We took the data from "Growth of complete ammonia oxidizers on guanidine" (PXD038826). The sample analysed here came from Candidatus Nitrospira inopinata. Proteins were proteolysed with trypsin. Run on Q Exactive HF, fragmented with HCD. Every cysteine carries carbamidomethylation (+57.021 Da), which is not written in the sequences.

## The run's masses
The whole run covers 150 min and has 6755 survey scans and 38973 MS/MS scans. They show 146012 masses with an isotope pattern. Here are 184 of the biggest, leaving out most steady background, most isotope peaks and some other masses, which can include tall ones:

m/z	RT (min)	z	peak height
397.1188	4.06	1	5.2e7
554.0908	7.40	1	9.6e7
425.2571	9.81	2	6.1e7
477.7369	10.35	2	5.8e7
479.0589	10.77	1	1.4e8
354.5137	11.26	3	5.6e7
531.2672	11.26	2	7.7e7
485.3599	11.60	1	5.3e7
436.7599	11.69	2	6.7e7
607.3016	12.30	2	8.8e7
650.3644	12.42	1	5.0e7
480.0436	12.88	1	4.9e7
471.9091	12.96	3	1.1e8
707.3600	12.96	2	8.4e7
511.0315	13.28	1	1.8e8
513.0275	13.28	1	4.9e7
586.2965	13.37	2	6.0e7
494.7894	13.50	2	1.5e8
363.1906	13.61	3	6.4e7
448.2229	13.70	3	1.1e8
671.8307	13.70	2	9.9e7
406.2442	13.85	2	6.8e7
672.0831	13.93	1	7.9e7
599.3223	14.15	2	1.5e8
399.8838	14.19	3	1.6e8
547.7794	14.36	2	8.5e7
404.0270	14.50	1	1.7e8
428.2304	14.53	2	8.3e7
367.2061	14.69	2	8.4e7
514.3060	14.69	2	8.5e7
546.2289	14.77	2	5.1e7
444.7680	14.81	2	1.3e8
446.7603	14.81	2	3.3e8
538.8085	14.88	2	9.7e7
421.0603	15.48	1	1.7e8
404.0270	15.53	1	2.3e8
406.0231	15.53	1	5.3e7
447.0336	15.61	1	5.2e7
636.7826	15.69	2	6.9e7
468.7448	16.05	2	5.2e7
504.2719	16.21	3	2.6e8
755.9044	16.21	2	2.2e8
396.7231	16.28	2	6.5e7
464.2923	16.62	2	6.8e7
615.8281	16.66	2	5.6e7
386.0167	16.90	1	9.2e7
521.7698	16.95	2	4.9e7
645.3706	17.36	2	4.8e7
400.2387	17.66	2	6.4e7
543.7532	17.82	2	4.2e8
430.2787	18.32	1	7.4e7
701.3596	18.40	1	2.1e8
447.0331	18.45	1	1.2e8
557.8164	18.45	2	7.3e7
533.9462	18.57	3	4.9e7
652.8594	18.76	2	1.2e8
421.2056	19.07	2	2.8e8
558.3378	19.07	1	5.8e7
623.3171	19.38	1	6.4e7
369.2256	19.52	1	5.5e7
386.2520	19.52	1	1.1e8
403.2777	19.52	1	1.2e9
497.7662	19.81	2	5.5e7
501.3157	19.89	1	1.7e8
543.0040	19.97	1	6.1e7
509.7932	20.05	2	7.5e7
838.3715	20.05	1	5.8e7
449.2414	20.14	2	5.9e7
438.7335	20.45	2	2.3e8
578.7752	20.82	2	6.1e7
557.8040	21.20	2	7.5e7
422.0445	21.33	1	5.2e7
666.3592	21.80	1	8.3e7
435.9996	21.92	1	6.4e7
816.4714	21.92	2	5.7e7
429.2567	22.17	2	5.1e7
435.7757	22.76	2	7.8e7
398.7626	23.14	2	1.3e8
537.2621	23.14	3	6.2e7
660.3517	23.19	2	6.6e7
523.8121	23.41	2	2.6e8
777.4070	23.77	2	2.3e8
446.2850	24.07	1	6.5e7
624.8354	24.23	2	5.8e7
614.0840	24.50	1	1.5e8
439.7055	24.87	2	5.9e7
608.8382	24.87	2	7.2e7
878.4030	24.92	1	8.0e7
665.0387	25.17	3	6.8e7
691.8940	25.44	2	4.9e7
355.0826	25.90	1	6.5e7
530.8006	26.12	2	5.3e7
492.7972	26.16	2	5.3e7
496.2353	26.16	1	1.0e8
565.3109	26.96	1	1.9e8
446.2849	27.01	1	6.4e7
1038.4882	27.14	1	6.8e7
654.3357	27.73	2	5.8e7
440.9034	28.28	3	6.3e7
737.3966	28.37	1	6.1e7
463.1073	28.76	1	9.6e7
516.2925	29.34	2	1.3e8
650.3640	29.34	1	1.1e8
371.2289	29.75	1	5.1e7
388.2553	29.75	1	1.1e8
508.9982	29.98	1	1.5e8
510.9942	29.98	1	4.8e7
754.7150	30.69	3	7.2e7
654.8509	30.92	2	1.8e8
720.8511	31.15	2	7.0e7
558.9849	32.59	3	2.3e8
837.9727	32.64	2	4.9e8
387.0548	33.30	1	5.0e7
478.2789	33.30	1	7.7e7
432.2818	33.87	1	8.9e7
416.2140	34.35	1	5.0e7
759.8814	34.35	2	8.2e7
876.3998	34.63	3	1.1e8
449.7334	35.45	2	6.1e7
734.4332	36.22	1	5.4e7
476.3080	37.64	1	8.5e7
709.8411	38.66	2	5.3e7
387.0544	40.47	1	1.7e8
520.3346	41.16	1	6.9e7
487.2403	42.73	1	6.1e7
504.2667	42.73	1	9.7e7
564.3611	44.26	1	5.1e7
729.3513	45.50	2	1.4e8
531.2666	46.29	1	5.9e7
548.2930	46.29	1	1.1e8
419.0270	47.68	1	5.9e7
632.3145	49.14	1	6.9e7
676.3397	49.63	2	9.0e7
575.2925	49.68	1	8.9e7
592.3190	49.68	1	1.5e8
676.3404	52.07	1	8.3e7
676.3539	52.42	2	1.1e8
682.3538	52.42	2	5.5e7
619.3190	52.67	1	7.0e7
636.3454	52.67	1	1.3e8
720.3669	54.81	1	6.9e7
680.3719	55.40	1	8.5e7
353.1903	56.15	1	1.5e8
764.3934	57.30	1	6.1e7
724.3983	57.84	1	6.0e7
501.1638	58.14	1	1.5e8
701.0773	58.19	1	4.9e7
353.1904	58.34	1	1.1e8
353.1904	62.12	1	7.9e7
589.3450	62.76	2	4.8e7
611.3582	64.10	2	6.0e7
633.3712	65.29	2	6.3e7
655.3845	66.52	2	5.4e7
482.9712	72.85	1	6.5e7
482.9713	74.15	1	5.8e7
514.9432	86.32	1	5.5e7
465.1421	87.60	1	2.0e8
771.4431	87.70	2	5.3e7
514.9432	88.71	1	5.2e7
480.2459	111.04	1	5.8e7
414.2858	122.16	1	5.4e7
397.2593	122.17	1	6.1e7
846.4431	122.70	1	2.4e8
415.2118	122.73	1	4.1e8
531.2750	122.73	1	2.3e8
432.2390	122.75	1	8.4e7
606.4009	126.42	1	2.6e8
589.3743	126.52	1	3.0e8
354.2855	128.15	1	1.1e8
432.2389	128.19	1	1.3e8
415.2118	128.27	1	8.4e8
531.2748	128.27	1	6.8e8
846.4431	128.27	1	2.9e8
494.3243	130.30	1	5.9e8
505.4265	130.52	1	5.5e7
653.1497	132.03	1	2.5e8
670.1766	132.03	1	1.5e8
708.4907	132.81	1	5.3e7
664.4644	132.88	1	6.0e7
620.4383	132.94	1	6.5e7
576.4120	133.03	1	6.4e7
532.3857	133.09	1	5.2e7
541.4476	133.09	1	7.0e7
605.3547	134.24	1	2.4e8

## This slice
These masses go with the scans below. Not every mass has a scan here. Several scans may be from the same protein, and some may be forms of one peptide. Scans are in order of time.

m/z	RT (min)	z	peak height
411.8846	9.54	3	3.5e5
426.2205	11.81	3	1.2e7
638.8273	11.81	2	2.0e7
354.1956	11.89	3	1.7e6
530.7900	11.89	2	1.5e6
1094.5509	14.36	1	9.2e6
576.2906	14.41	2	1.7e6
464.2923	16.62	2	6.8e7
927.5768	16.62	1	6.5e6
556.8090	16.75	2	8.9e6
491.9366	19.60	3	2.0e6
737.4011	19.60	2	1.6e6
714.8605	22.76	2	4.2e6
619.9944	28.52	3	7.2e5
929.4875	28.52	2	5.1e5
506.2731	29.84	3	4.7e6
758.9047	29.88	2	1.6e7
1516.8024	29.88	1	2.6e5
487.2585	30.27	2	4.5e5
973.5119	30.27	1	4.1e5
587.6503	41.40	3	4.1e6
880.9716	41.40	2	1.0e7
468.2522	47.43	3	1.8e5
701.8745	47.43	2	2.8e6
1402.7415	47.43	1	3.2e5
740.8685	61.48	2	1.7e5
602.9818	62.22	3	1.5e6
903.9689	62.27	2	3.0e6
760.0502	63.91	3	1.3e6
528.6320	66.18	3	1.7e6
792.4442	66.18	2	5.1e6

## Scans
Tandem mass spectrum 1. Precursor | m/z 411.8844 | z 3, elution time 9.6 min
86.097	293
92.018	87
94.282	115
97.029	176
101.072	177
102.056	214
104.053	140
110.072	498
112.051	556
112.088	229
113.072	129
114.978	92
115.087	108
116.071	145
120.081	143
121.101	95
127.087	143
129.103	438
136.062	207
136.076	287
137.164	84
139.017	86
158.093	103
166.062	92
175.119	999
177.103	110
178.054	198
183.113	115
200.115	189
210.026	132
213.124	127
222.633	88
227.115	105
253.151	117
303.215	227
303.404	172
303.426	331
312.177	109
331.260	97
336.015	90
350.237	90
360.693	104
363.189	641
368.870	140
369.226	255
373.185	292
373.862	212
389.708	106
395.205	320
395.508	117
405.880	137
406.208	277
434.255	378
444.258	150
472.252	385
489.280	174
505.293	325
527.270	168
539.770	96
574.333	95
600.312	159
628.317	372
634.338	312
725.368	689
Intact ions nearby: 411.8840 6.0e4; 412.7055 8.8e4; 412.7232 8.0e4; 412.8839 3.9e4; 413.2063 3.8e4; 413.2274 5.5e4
Identified fragments: 175.12 y1, 303.22 y2, 434.26 y3, 505.29 y4, 253.15 y4^2, 634.34 y5, 373.19 b3, 472.25 b4, 600.31 b5, 158.09 y1-17, 227.12 b2-17, 444.26 a4, 405.88 precursor-18^3, 406.21 precursor-17^3, 101.07 Q immonium, 102.06 E immonium, 104.05 M immonium, 112.09 R-17 immonium
Peptide call: SREVQEAMKR (prob. 0.95)
Protein: Chaperone protein DnaK (dnaK, A0A0S4KWA8, Candidatus Nitrospira)

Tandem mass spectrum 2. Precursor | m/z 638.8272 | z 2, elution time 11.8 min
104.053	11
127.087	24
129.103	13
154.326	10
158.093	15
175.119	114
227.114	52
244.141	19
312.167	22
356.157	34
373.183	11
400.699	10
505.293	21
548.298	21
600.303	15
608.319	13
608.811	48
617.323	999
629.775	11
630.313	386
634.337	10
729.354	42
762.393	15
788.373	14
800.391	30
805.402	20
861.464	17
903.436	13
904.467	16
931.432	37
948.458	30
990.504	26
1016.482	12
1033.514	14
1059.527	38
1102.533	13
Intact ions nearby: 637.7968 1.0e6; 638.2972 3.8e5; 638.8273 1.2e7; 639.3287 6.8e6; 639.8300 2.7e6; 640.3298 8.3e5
Against scan 1, the neutral mass is about 43.01 Da heavier. Recurring here: that scan's b3 and y1. Shifted by that mass: scan 1's y4 to 548.30.
Identified fragments: 175.12 y1, 548.30 y4, 805.40 y6, 904.47 y7, 1033.51 y8, 244.14 b2, 373.18 b3, 729.35 b6, 800.39 b7, 400.70 b7^2, 931.43 b8, 1102.53 b9, 158.09 y1-17, 788.37 y6-17, 1016.48 y8-17, 227.11 b2-17, 356.16 b3-17, 903.44 a8, 630.31 precursor-17^2, 104.05 M immonium
Peptide call: SREVQEAMK[+43.0058]R (prob. 0.90)
Protein: Chaperone protein DnaK (dnaK, A0A0S4KWA8, Candidatus Nitrospira)

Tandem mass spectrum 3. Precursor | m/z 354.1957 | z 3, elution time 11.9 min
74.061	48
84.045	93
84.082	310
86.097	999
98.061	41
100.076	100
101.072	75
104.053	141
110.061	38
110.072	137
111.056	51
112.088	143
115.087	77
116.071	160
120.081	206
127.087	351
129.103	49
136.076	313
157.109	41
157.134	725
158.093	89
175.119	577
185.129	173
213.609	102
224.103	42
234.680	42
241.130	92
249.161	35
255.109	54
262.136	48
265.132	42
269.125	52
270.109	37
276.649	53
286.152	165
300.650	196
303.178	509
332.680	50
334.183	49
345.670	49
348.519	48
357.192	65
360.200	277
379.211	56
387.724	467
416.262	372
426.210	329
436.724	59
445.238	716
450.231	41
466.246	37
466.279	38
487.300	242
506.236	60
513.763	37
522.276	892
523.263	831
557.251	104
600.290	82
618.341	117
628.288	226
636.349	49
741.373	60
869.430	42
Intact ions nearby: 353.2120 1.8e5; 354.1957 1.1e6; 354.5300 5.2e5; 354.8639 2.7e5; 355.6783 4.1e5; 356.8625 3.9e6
Identified fragments: 175.12 y1, 303.18 y2, 416.26 y3, 487.30 y4, 618.34 y5, 387.72 y6^2, 445.24 y7^2, 157.11 y1-18, 158.09 y1-17, 286.15 y2-17, 379.21 y6-17^2, 436.72 y7-17^2, 269.13 b2-18, 270.11 b2-17, 426.21 b3-17, 213.61 b3-17^2, 557.25 b4-17, 628.29 b5-17, 741.37 b6-17, 869.43 b7-17, 348.52 precursor-17^3, 157.13 int. AL-28, 185.13 int. AL, 84.05 Q-17 immonium, 84.08 K-17 immonium, 86.10 L/I immonium, 101.07 Q immonium, 104.05 M immonium, 112.09 R-17 immonium
Peptide call: [+43.0058]-KDRMALQR (prob. 0.85)
Protein: Chaperone protein DnaK (dnaK, A0A0S4KWA8, Candidatus Nitrospira)

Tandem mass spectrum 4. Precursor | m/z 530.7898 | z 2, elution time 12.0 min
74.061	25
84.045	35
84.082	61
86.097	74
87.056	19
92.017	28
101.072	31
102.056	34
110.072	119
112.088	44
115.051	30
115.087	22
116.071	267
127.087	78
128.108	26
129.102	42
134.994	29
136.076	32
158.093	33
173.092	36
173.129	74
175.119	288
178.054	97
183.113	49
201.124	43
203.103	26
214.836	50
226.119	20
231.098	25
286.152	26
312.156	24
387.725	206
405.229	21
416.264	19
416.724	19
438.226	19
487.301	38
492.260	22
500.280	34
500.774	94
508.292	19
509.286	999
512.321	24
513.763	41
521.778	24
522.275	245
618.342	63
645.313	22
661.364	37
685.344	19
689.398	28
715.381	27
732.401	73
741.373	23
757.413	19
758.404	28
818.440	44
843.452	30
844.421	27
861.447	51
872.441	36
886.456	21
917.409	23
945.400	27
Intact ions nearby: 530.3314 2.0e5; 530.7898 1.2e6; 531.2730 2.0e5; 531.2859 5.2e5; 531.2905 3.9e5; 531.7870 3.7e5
The same neutral mass as scan 3, in a different charge state and at about the same time. A modification may sit on another residue here, which would move the fragments between the two sites. Shared peaks include that scan's y1, y3, y4, y5 and y6^2.
Identified fragments: 175.12 y1, 416.26 y3, 487.30 y4, 618.34 y5, 387.73 y6^2, 645.31 b5, 758.40 b6, 886.46 b7, 158.09 y1-17, 286.15 y2-17, 757.41 y6-17, 872.44 y7-17, 741.37 b6-17, 521.78 precursor-18^2, 522.28 precursor-17^2, 84.05 Q-17 immonium, 86.10 L/I immonium, 101.07 Q immonium, 112.09 R-17 immonium
Peptide call: K[+43.0058]DRMALQR (prob. 0.75) or [+43.0058]-KDRMALQR (prob. 0.10)
The peaks do not settle the modification site.
Protein: Chaperone protein DnaK (dnaK, A0A0S4KWA8, Candidatus Nitrospira)

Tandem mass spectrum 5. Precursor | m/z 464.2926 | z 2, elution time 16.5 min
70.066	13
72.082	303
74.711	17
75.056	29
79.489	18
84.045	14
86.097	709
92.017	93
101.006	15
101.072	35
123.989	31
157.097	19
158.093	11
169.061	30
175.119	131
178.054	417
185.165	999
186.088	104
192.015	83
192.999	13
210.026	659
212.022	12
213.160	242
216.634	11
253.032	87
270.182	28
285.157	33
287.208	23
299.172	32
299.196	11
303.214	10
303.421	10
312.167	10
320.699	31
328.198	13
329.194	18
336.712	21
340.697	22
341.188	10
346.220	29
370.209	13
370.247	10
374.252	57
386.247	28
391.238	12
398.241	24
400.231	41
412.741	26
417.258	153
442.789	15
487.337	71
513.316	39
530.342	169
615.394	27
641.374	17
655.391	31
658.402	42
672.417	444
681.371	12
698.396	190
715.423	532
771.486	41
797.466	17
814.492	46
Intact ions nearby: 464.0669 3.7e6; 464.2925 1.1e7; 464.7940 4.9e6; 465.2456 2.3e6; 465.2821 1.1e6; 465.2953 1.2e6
Identified fragments: 175.12 y1, 346.22 y2, 417.26 y3, 530.34 y4, 658.40 y5, 715.42 y6, 814.49 y7, 213.16 b2, 270.18 b3, 398.24 b4, 158.09 y1-17, 329.19 y2-17, 400.23 y3-17, 513.32 y4-17, 641.37 y5-17, 698.40 y6-17, 797.47 y7-17, 185.17 a2, 370.25 a4, 157.10 int. VG, 186.09 int. GQ, 285.16 int. VGQ, 299.17 int. GQI, 370.21 int. GQIA, 72.08 V immonium, 84.05 Q-17 immonium, 86.10 L/I immonium, 101.07 Q immonium
Peptide call: LVGQIAK[+43.0058]R (prob. 0.90)
Protein: Chaperone protein DnaK (dnaK, A0A0S4KWA8, Candidatus Nitrospira)

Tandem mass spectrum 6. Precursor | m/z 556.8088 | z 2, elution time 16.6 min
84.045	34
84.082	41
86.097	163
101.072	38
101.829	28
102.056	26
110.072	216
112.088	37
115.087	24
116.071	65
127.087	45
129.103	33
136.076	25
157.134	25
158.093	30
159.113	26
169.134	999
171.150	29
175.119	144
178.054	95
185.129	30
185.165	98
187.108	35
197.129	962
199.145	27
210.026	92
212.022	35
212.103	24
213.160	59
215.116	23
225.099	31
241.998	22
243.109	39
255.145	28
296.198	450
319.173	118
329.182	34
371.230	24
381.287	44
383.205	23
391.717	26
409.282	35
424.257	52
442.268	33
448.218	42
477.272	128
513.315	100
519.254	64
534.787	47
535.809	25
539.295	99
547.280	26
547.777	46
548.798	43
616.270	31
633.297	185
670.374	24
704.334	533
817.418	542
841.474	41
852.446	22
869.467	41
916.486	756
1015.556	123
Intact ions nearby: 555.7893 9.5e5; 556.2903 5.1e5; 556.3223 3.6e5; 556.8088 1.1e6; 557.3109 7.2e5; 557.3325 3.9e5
Identified fragments: 175.12 y1, 319.17 y3, 448.22 y4, 519.25 y5, 633.30 y6, 704.33 y7, 817.42 y8, 916.49 y9, 1015.56 y10, 197.13 b2, 296.20 b3, 409.28 b4, 158.09 y1-17, 616.27 y6-17, 169.13 a2, 381.29 a4, 157.13 int. IA-28, 171.15 int. VV-28, 185.13 int. IA, 185.17 int. VI-28, 199.15 int. VV, 213.16 int. VI, 84.05 E-18 immonium, 86.10 L/I immonium, 102.06 E immonium, 112.09 R-17 immonium
Peptide call: PVVIANAEGSR (prob. 0.99)
Protein: Chaperone protein DnaK (dnaK, A0A0S4KWA8, Candidatus Nitrospira)

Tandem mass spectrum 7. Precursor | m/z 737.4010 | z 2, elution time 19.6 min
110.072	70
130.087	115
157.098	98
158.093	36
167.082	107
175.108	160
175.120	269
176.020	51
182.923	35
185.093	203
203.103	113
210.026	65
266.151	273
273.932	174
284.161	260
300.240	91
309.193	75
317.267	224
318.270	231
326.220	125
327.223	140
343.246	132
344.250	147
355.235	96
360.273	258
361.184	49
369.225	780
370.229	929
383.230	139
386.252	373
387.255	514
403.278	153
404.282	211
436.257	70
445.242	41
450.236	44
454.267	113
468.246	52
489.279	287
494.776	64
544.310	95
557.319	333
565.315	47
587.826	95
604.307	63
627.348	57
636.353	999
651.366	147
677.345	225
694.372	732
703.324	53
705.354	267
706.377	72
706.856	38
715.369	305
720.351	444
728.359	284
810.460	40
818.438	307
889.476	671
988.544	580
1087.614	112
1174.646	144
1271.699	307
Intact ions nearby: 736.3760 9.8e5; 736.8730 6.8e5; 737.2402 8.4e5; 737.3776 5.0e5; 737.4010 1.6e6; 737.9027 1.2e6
Identified fragments: 175.12 y1, 361.18 y3, 489.28 y4, 604.31 y5, 705.35 y6, 818.44 y7, 889.48 y8, 445.24 y8^2, 988.54 y9, 494.78 y9^2, 1087.61 y10, 544.31 y10^2, 1174.65 y11, 587.83 y11^2, 1271.70 y12, 636.35 y12^2, 203.10 b2, 158.09 y1-17, 627.35 y12-18^2, 185.09 b2-18, 468.25 b5-18, 175.11 a2, 266.15 int. PSV-18, 284.16 int. PSV, 383.23 int. PSVV, 454.27 int. PSVVA
Peptide call: TTPSVVAITDKGER (prob. 0.99)
Protein: Chaperone protein DnaK (dnaK, A0A0S4KWA8, Candidatus Nitrospira)

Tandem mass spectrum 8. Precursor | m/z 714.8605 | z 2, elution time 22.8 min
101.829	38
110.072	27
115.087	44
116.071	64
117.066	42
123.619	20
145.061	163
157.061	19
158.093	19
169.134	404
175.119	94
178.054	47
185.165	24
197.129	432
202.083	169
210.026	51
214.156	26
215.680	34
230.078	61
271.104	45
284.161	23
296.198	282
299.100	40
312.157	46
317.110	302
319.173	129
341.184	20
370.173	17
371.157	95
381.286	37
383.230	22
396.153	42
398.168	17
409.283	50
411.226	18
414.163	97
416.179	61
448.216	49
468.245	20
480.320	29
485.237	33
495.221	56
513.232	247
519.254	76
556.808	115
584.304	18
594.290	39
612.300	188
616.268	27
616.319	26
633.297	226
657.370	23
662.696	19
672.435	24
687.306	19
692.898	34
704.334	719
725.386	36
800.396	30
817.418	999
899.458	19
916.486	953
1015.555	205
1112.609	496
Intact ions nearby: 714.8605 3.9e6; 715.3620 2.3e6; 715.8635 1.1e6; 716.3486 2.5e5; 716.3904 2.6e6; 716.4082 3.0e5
Against scan 6, the neutral mass is about 316.10 Da heavier. The peaks in common include scan 6's y3, y4, y5, y6, y7, y8, y9 and y10. Moved by the same mass: that scan's b2 to 513.23 (b6 here), b3 to 612.30 (b7 here), b4 to 725.39 (b8 here).
Identified fragments: 175.12 y1, 319.17 y3, 448.22 y4, 519.25 y5, 633.30 y6, 704.33 y7, 817.42 y8, 916.49 y9, 1015.56 y10, 1112.61 y11, 556.81 y11^2, 145.06 b2, 202.08 b3, 317.11 b4, 414.16 b5, 513.23 b6, 612.30 b7, 725.39 b8, 158.09 y1-17, 616.27 y6-17, 687.31 y7-17, 800.40 y8-17, 899.46 y9-17, 299.10 b4-18, 396.15 b5-18, 495.22 b6-18, 594.29 b7-18, 117.07 a2, 485.24 a6, 584.30 a7, 169.13 int. PV-28, 197.13 int. PV, 230.08 int. GGD, 296.20 int. PVV, 312.16 int. DPV, 409.28 int. PVVI, 411.23 int. DPVV, 480.32 int. PVVIA
Peptide call: SGGDPVVIANAEGSR (prob. 0.99)
Protein: Chaperone protein DnaK (dnaK, A0A0S4KWA8, Candidatus Nitrospira)

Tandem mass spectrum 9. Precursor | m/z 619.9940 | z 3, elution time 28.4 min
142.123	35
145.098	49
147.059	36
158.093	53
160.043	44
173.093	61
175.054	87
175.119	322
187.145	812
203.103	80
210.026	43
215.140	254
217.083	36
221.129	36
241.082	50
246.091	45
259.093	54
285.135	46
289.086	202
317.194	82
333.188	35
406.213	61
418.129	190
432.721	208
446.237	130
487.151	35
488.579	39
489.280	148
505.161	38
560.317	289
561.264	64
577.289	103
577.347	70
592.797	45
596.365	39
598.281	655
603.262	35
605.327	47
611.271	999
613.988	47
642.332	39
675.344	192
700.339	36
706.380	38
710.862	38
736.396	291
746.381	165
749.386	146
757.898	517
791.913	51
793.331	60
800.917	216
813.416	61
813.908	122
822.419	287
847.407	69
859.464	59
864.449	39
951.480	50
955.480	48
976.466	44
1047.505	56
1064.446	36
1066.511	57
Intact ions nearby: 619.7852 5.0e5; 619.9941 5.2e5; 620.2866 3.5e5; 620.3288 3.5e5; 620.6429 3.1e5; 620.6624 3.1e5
Identified fragments: 175.12 y1, 333.19 y3, 489.28 y5, 560.32 y6, 675.34 y7, 746.38 y8, 859.46 y9, 757.90 y14^2, 822.42 y15^2, 215.14 b2, 158.09 y1-17, 749.39 y14-17^2, 813.42 y15-18^2, 813.91 y15-17^2, 187.15 a2, 613.99 precursor-18^3
Peptide call: TIEPCRK[+43.0058]ALADAGVSAR (prob. 0.85)
Protein: Chaperone protein DnaK (dnaK, A0A0S4KWA8, Candidatus Nitrospira)

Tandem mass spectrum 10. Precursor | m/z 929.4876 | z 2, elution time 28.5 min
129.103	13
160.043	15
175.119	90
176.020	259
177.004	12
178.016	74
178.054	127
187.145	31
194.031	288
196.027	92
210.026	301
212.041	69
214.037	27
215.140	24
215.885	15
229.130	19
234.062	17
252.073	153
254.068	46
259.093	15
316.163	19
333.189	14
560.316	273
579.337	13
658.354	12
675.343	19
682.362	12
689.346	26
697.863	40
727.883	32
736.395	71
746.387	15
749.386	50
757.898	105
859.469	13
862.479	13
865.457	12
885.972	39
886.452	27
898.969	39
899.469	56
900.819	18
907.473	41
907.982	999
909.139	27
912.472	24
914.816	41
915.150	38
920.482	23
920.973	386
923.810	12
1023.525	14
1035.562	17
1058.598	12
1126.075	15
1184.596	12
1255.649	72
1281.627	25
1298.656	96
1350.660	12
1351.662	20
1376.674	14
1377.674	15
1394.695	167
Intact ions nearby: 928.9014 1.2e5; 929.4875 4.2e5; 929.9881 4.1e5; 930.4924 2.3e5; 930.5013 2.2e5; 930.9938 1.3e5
The same neutral mass as scan 9, in a different charge state and at about the same time. A modification may sit on another residue here, which would move the fragments between the two sites. The peaks in common include scan 9's y1, y3, y6, y7, y8 and y9.
Identified fragments: 175.12 y1, 333.19 y3, 560.32 y6, 675.34 y7, 746.39 y8, 859.47 y9, 1058.60 y11, 736.40 y14^2, 1298.66 b11, 229.13 y2-17, 316.16 y3-17, 727.88 y14-17^2, 1281.63 b11-17, 920.48 precursor-18^2, 920.97 precursor-17^2
Peptide call: [+43.0058]-TIEPCRKALADAGVSAR (prob. 0.70) or TIEPCRK[+43.0058]ALADAGVSAR (prob. 0.10)
The peaks do not settle the modification site.
Protein: Chaperone protein DnaK (dnaK, A0A0S4KWA8, Candidatus Nitrospira)

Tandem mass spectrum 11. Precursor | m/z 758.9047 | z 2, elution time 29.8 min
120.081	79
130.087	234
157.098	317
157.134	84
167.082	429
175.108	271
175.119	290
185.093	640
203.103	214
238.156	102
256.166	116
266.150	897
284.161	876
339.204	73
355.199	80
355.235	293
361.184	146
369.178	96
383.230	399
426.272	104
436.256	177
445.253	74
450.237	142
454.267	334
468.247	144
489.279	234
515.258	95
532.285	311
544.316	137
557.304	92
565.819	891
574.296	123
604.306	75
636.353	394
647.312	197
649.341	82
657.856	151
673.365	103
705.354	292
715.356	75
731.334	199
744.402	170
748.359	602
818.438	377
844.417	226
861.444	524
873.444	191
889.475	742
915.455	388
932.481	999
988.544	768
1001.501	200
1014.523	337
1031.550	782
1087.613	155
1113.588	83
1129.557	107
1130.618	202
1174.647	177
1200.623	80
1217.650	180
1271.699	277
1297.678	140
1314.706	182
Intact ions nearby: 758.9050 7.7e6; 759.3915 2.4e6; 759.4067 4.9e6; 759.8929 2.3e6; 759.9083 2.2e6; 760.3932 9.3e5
Compared with scan 7, the neutral mass is about 43.01 Da heavier. Shared peaks include scan 7's b2, y1 and y3. Shifted by that mass: that scan's y4 to 532.29, y5 to 647.31, y6 to 748.36, y7 to 861.44, y8 to 932.48.
Identified fragments: 175.12 y1, 361.18 y3, 532.29 y4, 647.31 y5, 748.36 y6, 861.44 y7, 932.48 y8, 1031.55 y9, 1130.62 y10, 565.82 y10^2, 1217.65 y11, 1314.71 y12, 657.86 y12^2, 203.10 b2, 515.26 y4-17, 731.33 y6-17, 844.42 y7-17, 915.46 y8-17, 1014.52 y9-17, 1113.59 y10-17, 557.30 y10-17^2, 1200.62 y11-17, 1297.68 y12-17, 649.34 y12-17^2, 185.09 b2-18, 369.18 b4-18, 468.25 b5-18, 175.11 a2, 266.15 int. PSV-18, 284.16 int. PSV, 383.23 int. PSVV, 454.27 int. PSVVA
Peptide call: TTPSVVAITDK[+43.0058]GER (prob. 0.85)
Protein: Chaperone protein DnaK (dnaK, A0A0S4KWA8, Candidatus Nitrospira)

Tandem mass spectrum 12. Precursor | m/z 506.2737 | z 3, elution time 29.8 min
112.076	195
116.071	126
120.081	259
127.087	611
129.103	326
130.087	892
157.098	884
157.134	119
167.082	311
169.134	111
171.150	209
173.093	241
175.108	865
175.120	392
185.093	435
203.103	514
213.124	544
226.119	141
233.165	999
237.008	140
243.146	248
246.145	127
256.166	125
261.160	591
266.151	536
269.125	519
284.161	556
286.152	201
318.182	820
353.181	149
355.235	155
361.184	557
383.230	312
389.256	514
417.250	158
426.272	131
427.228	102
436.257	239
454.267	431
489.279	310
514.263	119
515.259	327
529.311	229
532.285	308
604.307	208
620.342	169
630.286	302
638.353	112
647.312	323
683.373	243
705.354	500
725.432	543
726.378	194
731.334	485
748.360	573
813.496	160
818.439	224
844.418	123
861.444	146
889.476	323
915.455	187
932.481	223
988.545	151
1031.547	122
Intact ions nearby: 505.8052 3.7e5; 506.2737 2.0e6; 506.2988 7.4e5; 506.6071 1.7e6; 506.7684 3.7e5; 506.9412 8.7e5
The same neutral mass as scan 11, at another charge and at about the same time. Recurring here: that scan's y1, y3, y4, y5, y6, y7, y8 and y9.
Identified fragments: 175.12 y1, 361.18 y3, 532.29 y4, 647.31 y5, 748.36 y6, 861.44 y7, 932.48 y8, 1031.55 y9, 203.10 b2, 286.15 y2-18, 515.26 y4-17, 630.29 y5-17, 731.33 y6-17, 844.42 y7-17, 915.46 y8-17, 185.09 b2-18, 638.35 b7-18, 175.11 a2, 266.15 int. PSV-18, 284.16 int. PSV, 383.23 int. PSVV, 454.27 int. PSVVA
Peptide call: TTPSVVAITDK[+43.0058]GER (prob. 0.90)
Protein: Chaperone protein DnaK (dnaK, A0A0S4KWA8, Candidatus Nitrospira)

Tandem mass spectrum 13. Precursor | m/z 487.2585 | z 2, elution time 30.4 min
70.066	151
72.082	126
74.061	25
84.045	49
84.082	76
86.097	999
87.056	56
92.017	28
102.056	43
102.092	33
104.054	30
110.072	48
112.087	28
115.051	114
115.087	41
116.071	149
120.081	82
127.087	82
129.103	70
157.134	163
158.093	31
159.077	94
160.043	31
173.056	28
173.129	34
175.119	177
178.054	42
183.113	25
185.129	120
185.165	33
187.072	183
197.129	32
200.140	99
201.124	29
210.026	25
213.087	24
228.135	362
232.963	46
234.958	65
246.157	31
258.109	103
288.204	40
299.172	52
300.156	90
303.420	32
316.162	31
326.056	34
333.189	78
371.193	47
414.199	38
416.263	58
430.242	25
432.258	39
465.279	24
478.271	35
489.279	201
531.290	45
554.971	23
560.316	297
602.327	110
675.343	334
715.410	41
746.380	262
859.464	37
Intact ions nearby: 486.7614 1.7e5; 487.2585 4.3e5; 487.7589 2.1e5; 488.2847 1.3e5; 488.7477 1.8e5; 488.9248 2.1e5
Relative to scan 9, the neutral mass is about 884.46 Da lighter. Shared peaks include scan 9's y1, y3, y5, y6, y7, y8 and y9.
Identified fragments: 175.12 y1, 246.16 y2, 333.19 y3, 432.26 y4, 489.28 y5, 560.32 y6, 675.34 y7, 746.38 y8, 859.46 y9, 115.05 b1, 228.14 b2, 299.17 b3, 414.20 b4, 158.09 y1-17, 316.16 y3-17, 87.06 a1, 200.14 a2, 157.13 int. LA-28, 159.08 int. SA, 185.13 int. LA, 187.07 int. AD, 258.11 int. ADA, 300.16 int. LAD, 371.19 int. LADA, 72.08 V immonium, 86.10 L/I immonium, 112.09 R-17 immonium
Peptide call: [+43.0058]-ALADAGVSAR (prob. 0.85)
Protein: Chaperone protein DnaK (dnaK, A0A0S4KWA8, Candidatus Nitrospira)

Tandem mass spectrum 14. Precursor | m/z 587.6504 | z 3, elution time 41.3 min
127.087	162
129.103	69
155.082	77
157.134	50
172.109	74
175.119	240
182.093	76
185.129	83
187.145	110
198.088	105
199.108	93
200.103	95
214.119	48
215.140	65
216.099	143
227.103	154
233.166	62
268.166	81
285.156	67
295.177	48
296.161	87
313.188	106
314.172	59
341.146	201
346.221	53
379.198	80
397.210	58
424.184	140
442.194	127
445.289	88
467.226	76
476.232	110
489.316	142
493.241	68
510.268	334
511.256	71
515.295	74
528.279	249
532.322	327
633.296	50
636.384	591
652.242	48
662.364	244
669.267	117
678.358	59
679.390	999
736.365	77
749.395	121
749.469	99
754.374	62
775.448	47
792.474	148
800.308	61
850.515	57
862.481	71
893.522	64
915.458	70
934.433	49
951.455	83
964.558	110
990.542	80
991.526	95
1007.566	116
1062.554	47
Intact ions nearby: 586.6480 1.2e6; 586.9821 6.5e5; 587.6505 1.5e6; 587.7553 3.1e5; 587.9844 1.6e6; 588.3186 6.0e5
Identified fragments: 175.12 y1, 346.22 y2, 445.29 y3, 532.32 y4, 679.39 y5, 792.47 y6, 893.52 y7, 1007.57 y8, 200.10 b2, 313.19 b3, 528.28 b5, 754.37 b7, 515.30 y4-17, 662.36 y5-17, 775.45 y6-17, 990.54 y8-17, 182.09 b2-18, 295.18 b3-18, 296.16 b3-17, 397.21 b4-17, 510.27 b5-18, 511.26 b5-17, 736.37 b7-18, 951.46 b9-18, 172.11 a2, 157.13 int. AI-28, 185.13 int. AI, 187.15 int. IT-28, 198.09 int. TN-18, 199.11 int. PE-28, 215.14 int. IT, 216.10 int. TN, 227.10 int. PE, 341.15 int. NPE, 442.19 int. TNPE
Peptide call: QAITNPENTIFSVK[+43.0058]R (prob. 0.90)
Protein: Chaperone protein DnaK (dnaK, A0A0S4KWA8, Candidatus Nitrospira)

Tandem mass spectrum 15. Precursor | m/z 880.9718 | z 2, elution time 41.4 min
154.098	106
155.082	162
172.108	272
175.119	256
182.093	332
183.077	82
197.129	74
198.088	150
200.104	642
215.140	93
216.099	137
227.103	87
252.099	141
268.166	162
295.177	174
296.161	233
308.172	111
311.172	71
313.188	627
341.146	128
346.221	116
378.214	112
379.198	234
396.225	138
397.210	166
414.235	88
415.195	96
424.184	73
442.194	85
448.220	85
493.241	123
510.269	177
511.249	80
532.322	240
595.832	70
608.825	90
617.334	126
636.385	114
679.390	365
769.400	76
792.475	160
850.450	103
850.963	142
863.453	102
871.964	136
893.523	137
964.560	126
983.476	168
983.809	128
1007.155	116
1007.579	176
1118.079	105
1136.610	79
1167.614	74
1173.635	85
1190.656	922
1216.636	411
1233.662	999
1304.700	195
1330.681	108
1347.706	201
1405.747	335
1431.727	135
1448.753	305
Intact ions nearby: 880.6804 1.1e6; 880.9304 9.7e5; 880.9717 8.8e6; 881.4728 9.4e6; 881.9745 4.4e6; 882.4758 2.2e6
Same neutral mass as scan 14, at another charge and at about the same time. The peaks in common include that scan's b2, b3, y1, y2, y4, y5, y6 and y7.
Identified fragments: 175.12 y1, 346.22 y2, 532.32 y4, 679.39 y5, 792.48 y6, 893.52 y7, 1136.61 y9, 1233.66 y10, 617.33 y10^2, 1347.71 y11, 1448.75 y12, 200.10 b2, 313.19 b3, 414.24 b4, 1216.64 y10-17, 608.83 y10-17^2, 1330.68 y11-17, 1431.73 y12-17, 182.09 b2-18, 183.08 b2-17, 295.18 b3-18, 296.16 b3-17, 396.23 b4-18, 397.21 b4-17, 510.27 b5-18, 511.25 b5-17, 172.11 a2, 871.96 precursor-18^2, 197.13 int. IT-18, 198.09 int. TN-18, 215.14 int. IT, 216.10 int. TN, 227.10 int. PE, 341.15 int. NPE, 442.19 int. TNPE
Peptide call: QAITNPENTIFSVK[+43.0058]R (prob. 0.90)
Protein: Chaperone protein DnaK (dnaK, A0A0S4KWA8, Candidatus Nitrospira)

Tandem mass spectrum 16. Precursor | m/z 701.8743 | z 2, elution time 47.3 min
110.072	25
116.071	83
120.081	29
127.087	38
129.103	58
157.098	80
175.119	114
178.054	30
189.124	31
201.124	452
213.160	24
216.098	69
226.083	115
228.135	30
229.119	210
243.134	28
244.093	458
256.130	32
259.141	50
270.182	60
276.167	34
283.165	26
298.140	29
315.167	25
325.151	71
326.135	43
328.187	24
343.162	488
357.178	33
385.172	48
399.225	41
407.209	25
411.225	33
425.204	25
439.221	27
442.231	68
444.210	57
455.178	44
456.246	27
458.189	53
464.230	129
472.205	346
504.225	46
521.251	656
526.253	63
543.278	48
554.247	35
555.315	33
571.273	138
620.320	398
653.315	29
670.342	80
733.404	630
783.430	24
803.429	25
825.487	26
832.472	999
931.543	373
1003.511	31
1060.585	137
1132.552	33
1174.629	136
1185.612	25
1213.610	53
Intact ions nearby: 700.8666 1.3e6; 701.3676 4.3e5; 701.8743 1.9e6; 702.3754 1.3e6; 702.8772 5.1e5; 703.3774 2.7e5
Identified fragments: 175.12 y1, 276.17 y2, 407.21 y3, 464.23 y4, 521.25 y5, 620.32 y6, 733.40 y7, 832.47 y8, 931.54 y9, 1060.59 y10, 1174.63 y11, 229.12 b2, 343.16 b3, 472.21 b4, 571.27 b5, 670.34 b6, 783.43 b7, 259.14 y2-17, 504.23 y5-17, 325.15 b3-18, 326.14 b3-17, 455.18 b4-17, 554.25 b5-17, 653.32 b6-17, 201.12 a2, 315.17 a3, 444.21 a4, 543.28 a5, 129.10 int. VG-28, 157.10 int. VG, 213.16 int. VL, 216.10 int. NE-28, 226.08 int. NE-18, 228.14 int. IN, 244.09 int. NE, 270.18 int. LVG, 328.19 int. EVV, 357.18 int. INE, 442.23 int. NEVV, 456.25 int. INEV
Peptide call: DINEVVLVGGMTR (prob. 0.99)
Protein: Chaperone protein DnaK (dnaK, A0A0S4KWA8, Candidatus Nitrospira)

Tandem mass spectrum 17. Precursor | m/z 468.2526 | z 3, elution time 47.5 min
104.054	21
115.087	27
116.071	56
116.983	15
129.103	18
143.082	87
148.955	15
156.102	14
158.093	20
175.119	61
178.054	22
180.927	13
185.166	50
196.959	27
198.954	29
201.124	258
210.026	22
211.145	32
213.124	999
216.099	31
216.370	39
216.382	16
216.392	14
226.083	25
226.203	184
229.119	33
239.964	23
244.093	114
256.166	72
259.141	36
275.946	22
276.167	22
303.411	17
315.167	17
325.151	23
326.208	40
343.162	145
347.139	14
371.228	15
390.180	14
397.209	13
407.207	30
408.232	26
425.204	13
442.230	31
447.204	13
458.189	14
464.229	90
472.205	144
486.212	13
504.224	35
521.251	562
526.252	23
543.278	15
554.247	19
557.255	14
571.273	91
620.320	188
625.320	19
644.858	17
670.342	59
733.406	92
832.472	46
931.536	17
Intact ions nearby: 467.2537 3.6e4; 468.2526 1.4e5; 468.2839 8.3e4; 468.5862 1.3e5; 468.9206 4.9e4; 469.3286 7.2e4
Same neutral mass as scan 16, in a different charge state and at about the same time. The peaks in common include scan 16's y2, y3, y4, y5, y6, y7, y8 and y9.
Identified fragments: 175.12 y1, 276.17 y2, 407.21 y3, 464.23 y4, 521.25 y5, 620.32 y6, 733.41 y7, 832.47 y8, 931.54 y9, 229.12 b2, 343.16 b3, 472.21 b4, 571.27 b5, 670.34 b6, 158.09 y1-17, 259.14 y2-17, 390.18 y3-17, 447.20 y4-17, 504.22 y5-17, 325.15 b3-18, 554.25 b5-17, 201.12 a2, 315.17 a3, 543.28 a5, 216.10 int. NE-28, 226.08 int. NE-18, 244.09 int. NE, 347.14 int. GGMT, 442.23 int. NEVV, 104.05 M immonium
Peptide call: DINEVVLVGGMTR (prob. 0.99)
Protein: Chaperone protein DnaK (dnaK, A0A0S4KWA8, Candidatus Nitrospira)

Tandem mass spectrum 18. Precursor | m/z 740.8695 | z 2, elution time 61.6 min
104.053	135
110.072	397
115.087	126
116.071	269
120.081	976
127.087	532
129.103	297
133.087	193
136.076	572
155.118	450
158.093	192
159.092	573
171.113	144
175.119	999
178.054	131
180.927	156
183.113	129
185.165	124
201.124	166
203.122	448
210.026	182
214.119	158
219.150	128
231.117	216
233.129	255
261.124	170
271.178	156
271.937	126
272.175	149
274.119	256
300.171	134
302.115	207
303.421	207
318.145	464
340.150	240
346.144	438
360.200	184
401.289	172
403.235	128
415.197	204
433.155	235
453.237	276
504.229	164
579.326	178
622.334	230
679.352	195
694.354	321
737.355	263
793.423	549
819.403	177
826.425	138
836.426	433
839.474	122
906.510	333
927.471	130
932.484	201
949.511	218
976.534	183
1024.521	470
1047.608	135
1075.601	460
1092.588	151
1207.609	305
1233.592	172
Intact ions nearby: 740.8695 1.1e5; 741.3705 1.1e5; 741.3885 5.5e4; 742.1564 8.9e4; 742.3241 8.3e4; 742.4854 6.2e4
Identified fragments: 175.12 y1, 622.33 y4, 737.36 y5, 836.43 y6, 949.51 y7, 231.12 b2, 346.14 b3, 158.09 y1-17, 819.40 y6-17, 932.48 y7-17, 1233.59 y9-17, 203.12 a2, 318.15 a3, 415.20 int. DWL, 433.16 int. MDW, 104.05 M immonium, 120.08 F immonium, 159.09 W immonium
Peptide call: VMDWLVDEFK[+43.0058]R (prob. 0.85)
Protein: Chaperone protein DnaK (dnaK, A0A0S4KWA8, Candidatus Nitrospira)

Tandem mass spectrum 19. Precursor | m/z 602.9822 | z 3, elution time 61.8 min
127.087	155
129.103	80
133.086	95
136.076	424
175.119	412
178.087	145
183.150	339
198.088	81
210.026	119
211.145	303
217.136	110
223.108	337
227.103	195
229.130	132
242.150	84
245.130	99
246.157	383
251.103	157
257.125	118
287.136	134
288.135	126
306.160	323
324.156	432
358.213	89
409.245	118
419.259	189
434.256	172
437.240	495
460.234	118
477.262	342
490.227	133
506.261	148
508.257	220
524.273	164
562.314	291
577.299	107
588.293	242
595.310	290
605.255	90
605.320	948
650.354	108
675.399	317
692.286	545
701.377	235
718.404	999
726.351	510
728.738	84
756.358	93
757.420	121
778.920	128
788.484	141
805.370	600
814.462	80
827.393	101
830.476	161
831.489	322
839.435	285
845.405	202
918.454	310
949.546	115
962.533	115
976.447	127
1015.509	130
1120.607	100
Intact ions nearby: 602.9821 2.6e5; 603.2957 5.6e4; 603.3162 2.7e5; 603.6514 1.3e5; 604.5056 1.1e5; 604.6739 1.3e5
Identified fragments: 175.12 y1, 306.16 y2, 477.26 y3, 605.32 y4, 718.40 y5, 831.49 y6, 962.53 y7, 1120.61 y9, 778.92 y13^2, 251.10 b2, 845.41 b8, 976.45 b9, 460.23 y3-17, 588.29 y4-17, 701.38 y5-17, 814.46 y6-17, 756.36 b7-18, 827.39 b8-18, 223.11 a2, 324.16 int. PPE, 437.24 int. PPEI, 524.27 int. PPEIS, 595.31 int. PPEISA, 136.08 Y immonium
Peptide call: YSPPEISAMILQK[+43.0058]MR (prob. 0.90)
Protein: Chaperone protein DnaK (dnaK, A0A0S4KWA8, Candidatus Nitrospira)

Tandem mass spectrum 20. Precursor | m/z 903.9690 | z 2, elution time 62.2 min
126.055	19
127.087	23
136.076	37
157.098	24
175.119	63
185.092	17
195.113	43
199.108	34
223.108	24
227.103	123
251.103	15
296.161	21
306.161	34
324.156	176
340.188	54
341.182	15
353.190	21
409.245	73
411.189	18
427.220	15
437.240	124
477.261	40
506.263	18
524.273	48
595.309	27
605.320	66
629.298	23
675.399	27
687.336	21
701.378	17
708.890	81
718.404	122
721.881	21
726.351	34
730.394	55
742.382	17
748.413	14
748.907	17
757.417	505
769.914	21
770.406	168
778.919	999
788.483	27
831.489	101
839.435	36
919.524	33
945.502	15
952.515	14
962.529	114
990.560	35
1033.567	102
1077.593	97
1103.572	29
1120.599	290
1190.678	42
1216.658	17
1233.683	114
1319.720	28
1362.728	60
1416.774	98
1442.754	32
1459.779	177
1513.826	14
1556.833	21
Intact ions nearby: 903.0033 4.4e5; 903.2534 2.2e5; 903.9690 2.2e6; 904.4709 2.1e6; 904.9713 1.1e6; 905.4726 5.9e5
The same neutral mass as scan 19, at another charge and at about the same time. The peaks in common include that scan's y2, y3, y4, y5, y6, y7, y9 and y13^2.
Identified fragments: 175.12 y1, 306.16 y2, 477.26 y3, 605.32 y4, 718.40 y5, 831.49 y6, 962.53 y7, 1033.57 y8, 1120.60 y9, 1233.68 y10, 1362.73 y11, 1459.78 y12, 730.39 y12^2, 1556.83 y13, 778.92 y13^2, 251.10 b2, 687.34 b6, 701.38 y5-17, 945.50 y7-17, 1103.57 y9-17, 1216.66 y10-17, 1442.75 y12-17, 721.88 y12-17^2, 769.91 y13-18^2, 770.41 y13-17^2, 742.38 b13-18^2, 223.11 a2, 157.10 int. SP-28, 185.09 int. SP, 195.11 int. PP, 199.11 int. PE-28, 227.10 int. PE, 324.16 int. PPE, 340.19 int. PEI, 411.19 int. SPPE, 427.22 int. PEIS, 437.24 int. PPEI, 524.27 int. PPEIS, 595.31 int. PPEISA, 629.30 int. PEISAM, 136.08 Y immonium
Peptide call: YSPPEISAMILQK[+43.0058]MR (prob. 0.90)
Protein: Chaperone protein DnaK (dnaK, A0A0S4KWA8, Candidatus Nitrospira)

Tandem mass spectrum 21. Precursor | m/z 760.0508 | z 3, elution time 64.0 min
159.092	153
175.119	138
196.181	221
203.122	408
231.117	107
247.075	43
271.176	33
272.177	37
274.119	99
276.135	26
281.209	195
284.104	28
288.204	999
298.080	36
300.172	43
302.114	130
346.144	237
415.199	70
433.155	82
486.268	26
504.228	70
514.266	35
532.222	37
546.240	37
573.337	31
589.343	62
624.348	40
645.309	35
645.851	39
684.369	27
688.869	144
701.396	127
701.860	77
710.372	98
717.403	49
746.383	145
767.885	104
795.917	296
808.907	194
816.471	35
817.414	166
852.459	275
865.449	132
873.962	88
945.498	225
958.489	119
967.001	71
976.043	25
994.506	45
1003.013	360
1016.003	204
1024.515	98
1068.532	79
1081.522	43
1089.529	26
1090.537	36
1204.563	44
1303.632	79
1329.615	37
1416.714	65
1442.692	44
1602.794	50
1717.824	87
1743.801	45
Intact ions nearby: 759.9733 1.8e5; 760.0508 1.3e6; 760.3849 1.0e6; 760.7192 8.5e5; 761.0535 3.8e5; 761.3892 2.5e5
Compared with scan 18, the neutral mass is about 797.41 Da heavier. Shared peaks include scan 18's b2, b3 and y1.
Identified fragments: 175.12 y1, 288.20 y2, 573.34 y5, 701.40 y6, 645.85 y10^2, 710.37 y11^2, 767.89 y12^2, 817.41 y13^2, 873.96 y14^2, 967.00 y15^2, 1024.52 y16^2, 231.12 b2, 346.14 b3, 532.22 b4, 645.31 b5, 271.18 y2-17, 684.37 y6-17, 701.86 y11-17^2, 808.91 y13-17^2, 865.45 y14-17^2, 958.49 y15-17^2, 1016.00 y16-17^2, 1081.52 y17-17^2, 203.12 a2, 504.23 a4, 247.08 int. MD, 272.18 int. WL-28, 274.12 int. DW-28, 300.17 int. WL, 302.11 int. DW, 415.20 int. DWL, 433.16 int. MDW, 514.27 int. DWLV, 546.24 int. MDWL, 159.09 W immonium
Peptide call: VMDWLVDEFK[+43.0058]RDQGIDLR (prob. 0.75)
Protein: Chaperone protein DnaK (dnaK, A0A0S4KWA8, Candidatus Nitrospira), if the peptide is right

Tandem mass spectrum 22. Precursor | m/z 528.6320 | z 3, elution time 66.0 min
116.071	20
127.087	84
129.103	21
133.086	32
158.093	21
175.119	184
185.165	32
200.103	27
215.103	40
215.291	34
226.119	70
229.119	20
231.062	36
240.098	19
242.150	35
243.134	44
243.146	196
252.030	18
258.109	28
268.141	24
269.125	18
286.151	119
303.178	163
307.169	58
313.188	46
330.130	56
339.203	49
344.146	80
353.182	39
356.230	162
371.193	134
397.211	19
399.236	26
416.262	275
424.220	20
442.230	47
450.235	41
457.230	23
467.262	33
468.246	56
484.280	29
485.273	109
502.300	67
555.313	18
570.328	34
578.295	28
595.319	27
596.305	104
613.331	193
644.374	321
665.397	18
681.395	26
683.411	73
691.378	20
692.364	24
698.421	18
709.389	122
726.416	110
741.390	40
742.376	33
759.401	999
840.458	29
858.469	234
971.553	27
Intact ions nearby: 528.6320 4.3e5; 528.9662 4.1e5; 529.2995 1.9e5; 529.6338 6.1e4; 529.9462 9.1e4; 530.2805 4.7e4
Identified fragments: 175.12 y1, 303.18 y2, 416.26 y3, 644.37 y5, 759.40 y6, 858.47 y7, 971.55 y8, 243.15 b2, 356.23 b3, 485.27 b4, 613.33 b5, 307.17 b5^2, 726.42 b6, 158.09 y1-17, 286.15 y2-17, 399.24 y3-17, 741.39 y6-18, 742.38 y6-17, 840.46 y7-18, 226.12 b2-17, 339.20 b3-17, 467.26 b4-18, 468.25 b4-17, 595.32 b5-18, 596.31 b5-17, 709.39 b6-17, 698.42 a6, 215.10 int. VD, 229.12 int. DL, 231.06 int. DD, 240.10 int. EQ-18, 242.15 int. QL, 243.13 int. LE, 258.11 int. EQ, 330.13 int. VDD, 344.15 int. DDL, 353.18 int. LEQ-18, 371.19 int. LEQ, 457.23 int. DDLI, 484.28 int. LEQL
Peptide call: AK[+43.0058]LEQLVDDLIQR (prob. 0.75) or [+43.0058]-AKLEQLVDDLIQR (prob. 0.15)
The peaks do not settle the modification site.
Protein: Chaperone protein DnaK (dnaK, A0A0S4KWA8, Candidatus Nitrospira)

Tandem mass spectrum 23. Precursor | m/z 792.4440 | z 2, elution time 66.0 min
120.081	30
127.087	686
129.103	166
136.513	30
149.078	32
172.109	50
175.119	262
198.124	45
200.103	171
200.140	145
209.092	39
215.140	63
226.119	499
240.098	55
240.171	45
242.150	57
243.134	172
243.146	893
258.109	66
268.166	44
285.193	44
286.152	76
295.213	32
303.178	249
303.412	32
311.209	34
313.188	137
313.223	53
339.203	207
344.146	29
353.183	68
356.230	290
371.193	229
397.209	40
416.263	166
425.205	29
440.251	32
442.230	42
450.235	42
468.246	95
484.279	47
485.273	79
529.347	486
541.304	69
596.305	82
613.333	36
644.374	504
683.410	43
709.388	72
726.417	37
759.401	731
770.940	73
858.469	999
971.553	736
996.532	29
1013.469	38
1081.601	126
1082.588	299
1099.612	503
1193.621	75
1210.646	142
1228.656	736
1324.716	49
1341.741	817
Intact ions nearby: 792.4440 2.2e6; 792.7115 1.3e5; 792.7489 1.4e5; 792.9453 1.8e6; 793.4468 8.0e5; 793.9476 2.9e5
Identified fragments: 175.12 y1, 303.18 y2, 416.26 y3, 529.35 y4, 644.37 y5, 759.40 y6, 858.47 y7, 971.55 y8, 1099.61 y9, 1228.66 y10, 1341.74 y11, 243.15 b2, 356.23 b3, 485.27 b4, 613.33 b5, 726.42 b6, 286.15 y2-17, 1081.60 y9-18, 1082.59 y9-17, 541.30 y9-18^2, 1210.65 y10-18, 1324.72 y11-17, 226.12 b2-17, 339.20 b3-17, 468.25 b4-17, 596.31 b5-17, 709.39 b6-17, 215.14 int. LE-28, 240.10 int. EQ-18, 242.15 int. QL, 243.13 int. LE, 258.11 int. EQ, 285.19 int. K[+43.0058]L, 344.15 int. DDL, 353.18 int. LEQ-18, 371.19 int. LEQ, 484.28 int. LEQL
Peptide call: AK[+43.0058]LEQLVDDLIQR (prob. 0.85) or [+43.0058]-AKLEQLVDDLIQR (prob. 0.05)
The peaks do not settle the modification site.
Protein: Chaperone protein DnaK (dnaK, A0A0S4KWA8, Candidatus Nitrospira)

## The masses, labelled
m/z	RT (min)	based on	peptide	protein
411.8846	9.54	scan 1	SREVQEAMKR	dnaK
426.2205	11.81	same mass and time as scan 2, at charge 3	SREVQEAMK[+43.0058]R	dnaK
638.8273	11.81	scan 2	SREVQEAMK[+43.0058]R	dnaK
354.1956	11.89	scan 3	[+43.0058]-KDRMALQR	dnaK
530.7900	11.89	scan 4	K[+43.0058]DRMALQR (site uncertain)	dnaK
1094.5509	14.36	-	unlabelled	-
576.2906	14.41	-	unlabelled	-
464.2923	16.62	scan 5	LVGQIAK[+43.0058]R	dnaK
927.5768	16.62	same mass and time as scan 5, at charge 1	LVGQIAK[+43.0058]R	dnaK
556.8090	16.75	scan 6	PVVIANAEGSR	dnaK
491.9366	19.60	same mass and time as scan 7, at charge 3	TTPSVVAITDKGER	dnaK
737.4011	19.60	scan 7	TTPSVVAITDKGER	dnaK
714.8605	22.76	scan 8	SGGDPVVIANAEGSR	dnaK
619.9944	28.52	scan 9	TIEPCRK[+43.0058]ALADAGVSAR	dnaK
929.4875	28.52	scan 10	[+43.0058]-TIEPCRKALADAGVSAR (site uncertain)	dnaK
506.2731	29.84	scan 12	TTPSVVAITDK[+43.0058]GER	dnaK
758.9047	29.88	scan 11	TTPSVVAITDK[+43.0058]GER	dnaK
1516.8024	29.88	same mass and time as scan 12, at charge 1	TTPSVVAITDK[+43.0058]GER	dnaK
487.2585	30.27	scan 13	[+43.0058]-ALADAGVSAR	dnaK
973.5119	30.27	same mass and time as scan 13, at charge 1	[+43.0058]-ALADAGVSAR	dnaK
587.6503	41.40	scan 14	QAITNPENTIFSVK[+43.0058]R	dnaK
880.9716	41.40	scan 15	QAITNPENTIFSVK[+43.0058]R	dnaK
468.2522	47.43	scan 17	DINEVVLVGGMTR	dnaK
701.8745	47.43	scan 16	DINEVVLVGGMTR	dnaK
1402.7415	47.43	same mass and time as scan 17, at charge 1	DINEVVLVGGMTR	dnaK
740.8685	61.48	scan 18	VMDWLVDEFK[+43.0058]R	dnaK
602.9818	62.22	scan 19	YSPPEISAMILQK[+43.0058]MR	dnaK
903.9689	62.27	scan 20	YSPPEISAMILQK[+43.0058]MR	dnaK
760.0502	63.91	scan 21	VMDWLVDEFK[+43.0058]RDQGIDLR (uncertain)	dnaK, if the peptide is right
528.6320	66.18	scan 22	AK[+43.0058]LEQLVDDLIQR (site uncertain)	dnaK
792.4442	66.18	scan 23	AK[+43.0058]LEQLVDDLIQR (site uncertain)	dnaK

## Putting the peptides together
- Scans 1, 2, 3, 4, 5, 6, 7, 8, 9, 10, 11, 12, 13, 14, 15, 16, 17, 18, 19, 20, 22 and 23: 13 peptides of Chaperone protein DnaK (dnaK, A0A0S4KWA8, Candidatus Nitrospira). These scans cover residues 20-71, 79-88, 110-124, 231-241, 249-256 and 298-340 of its 643 residues. Scan 21 may belong here too.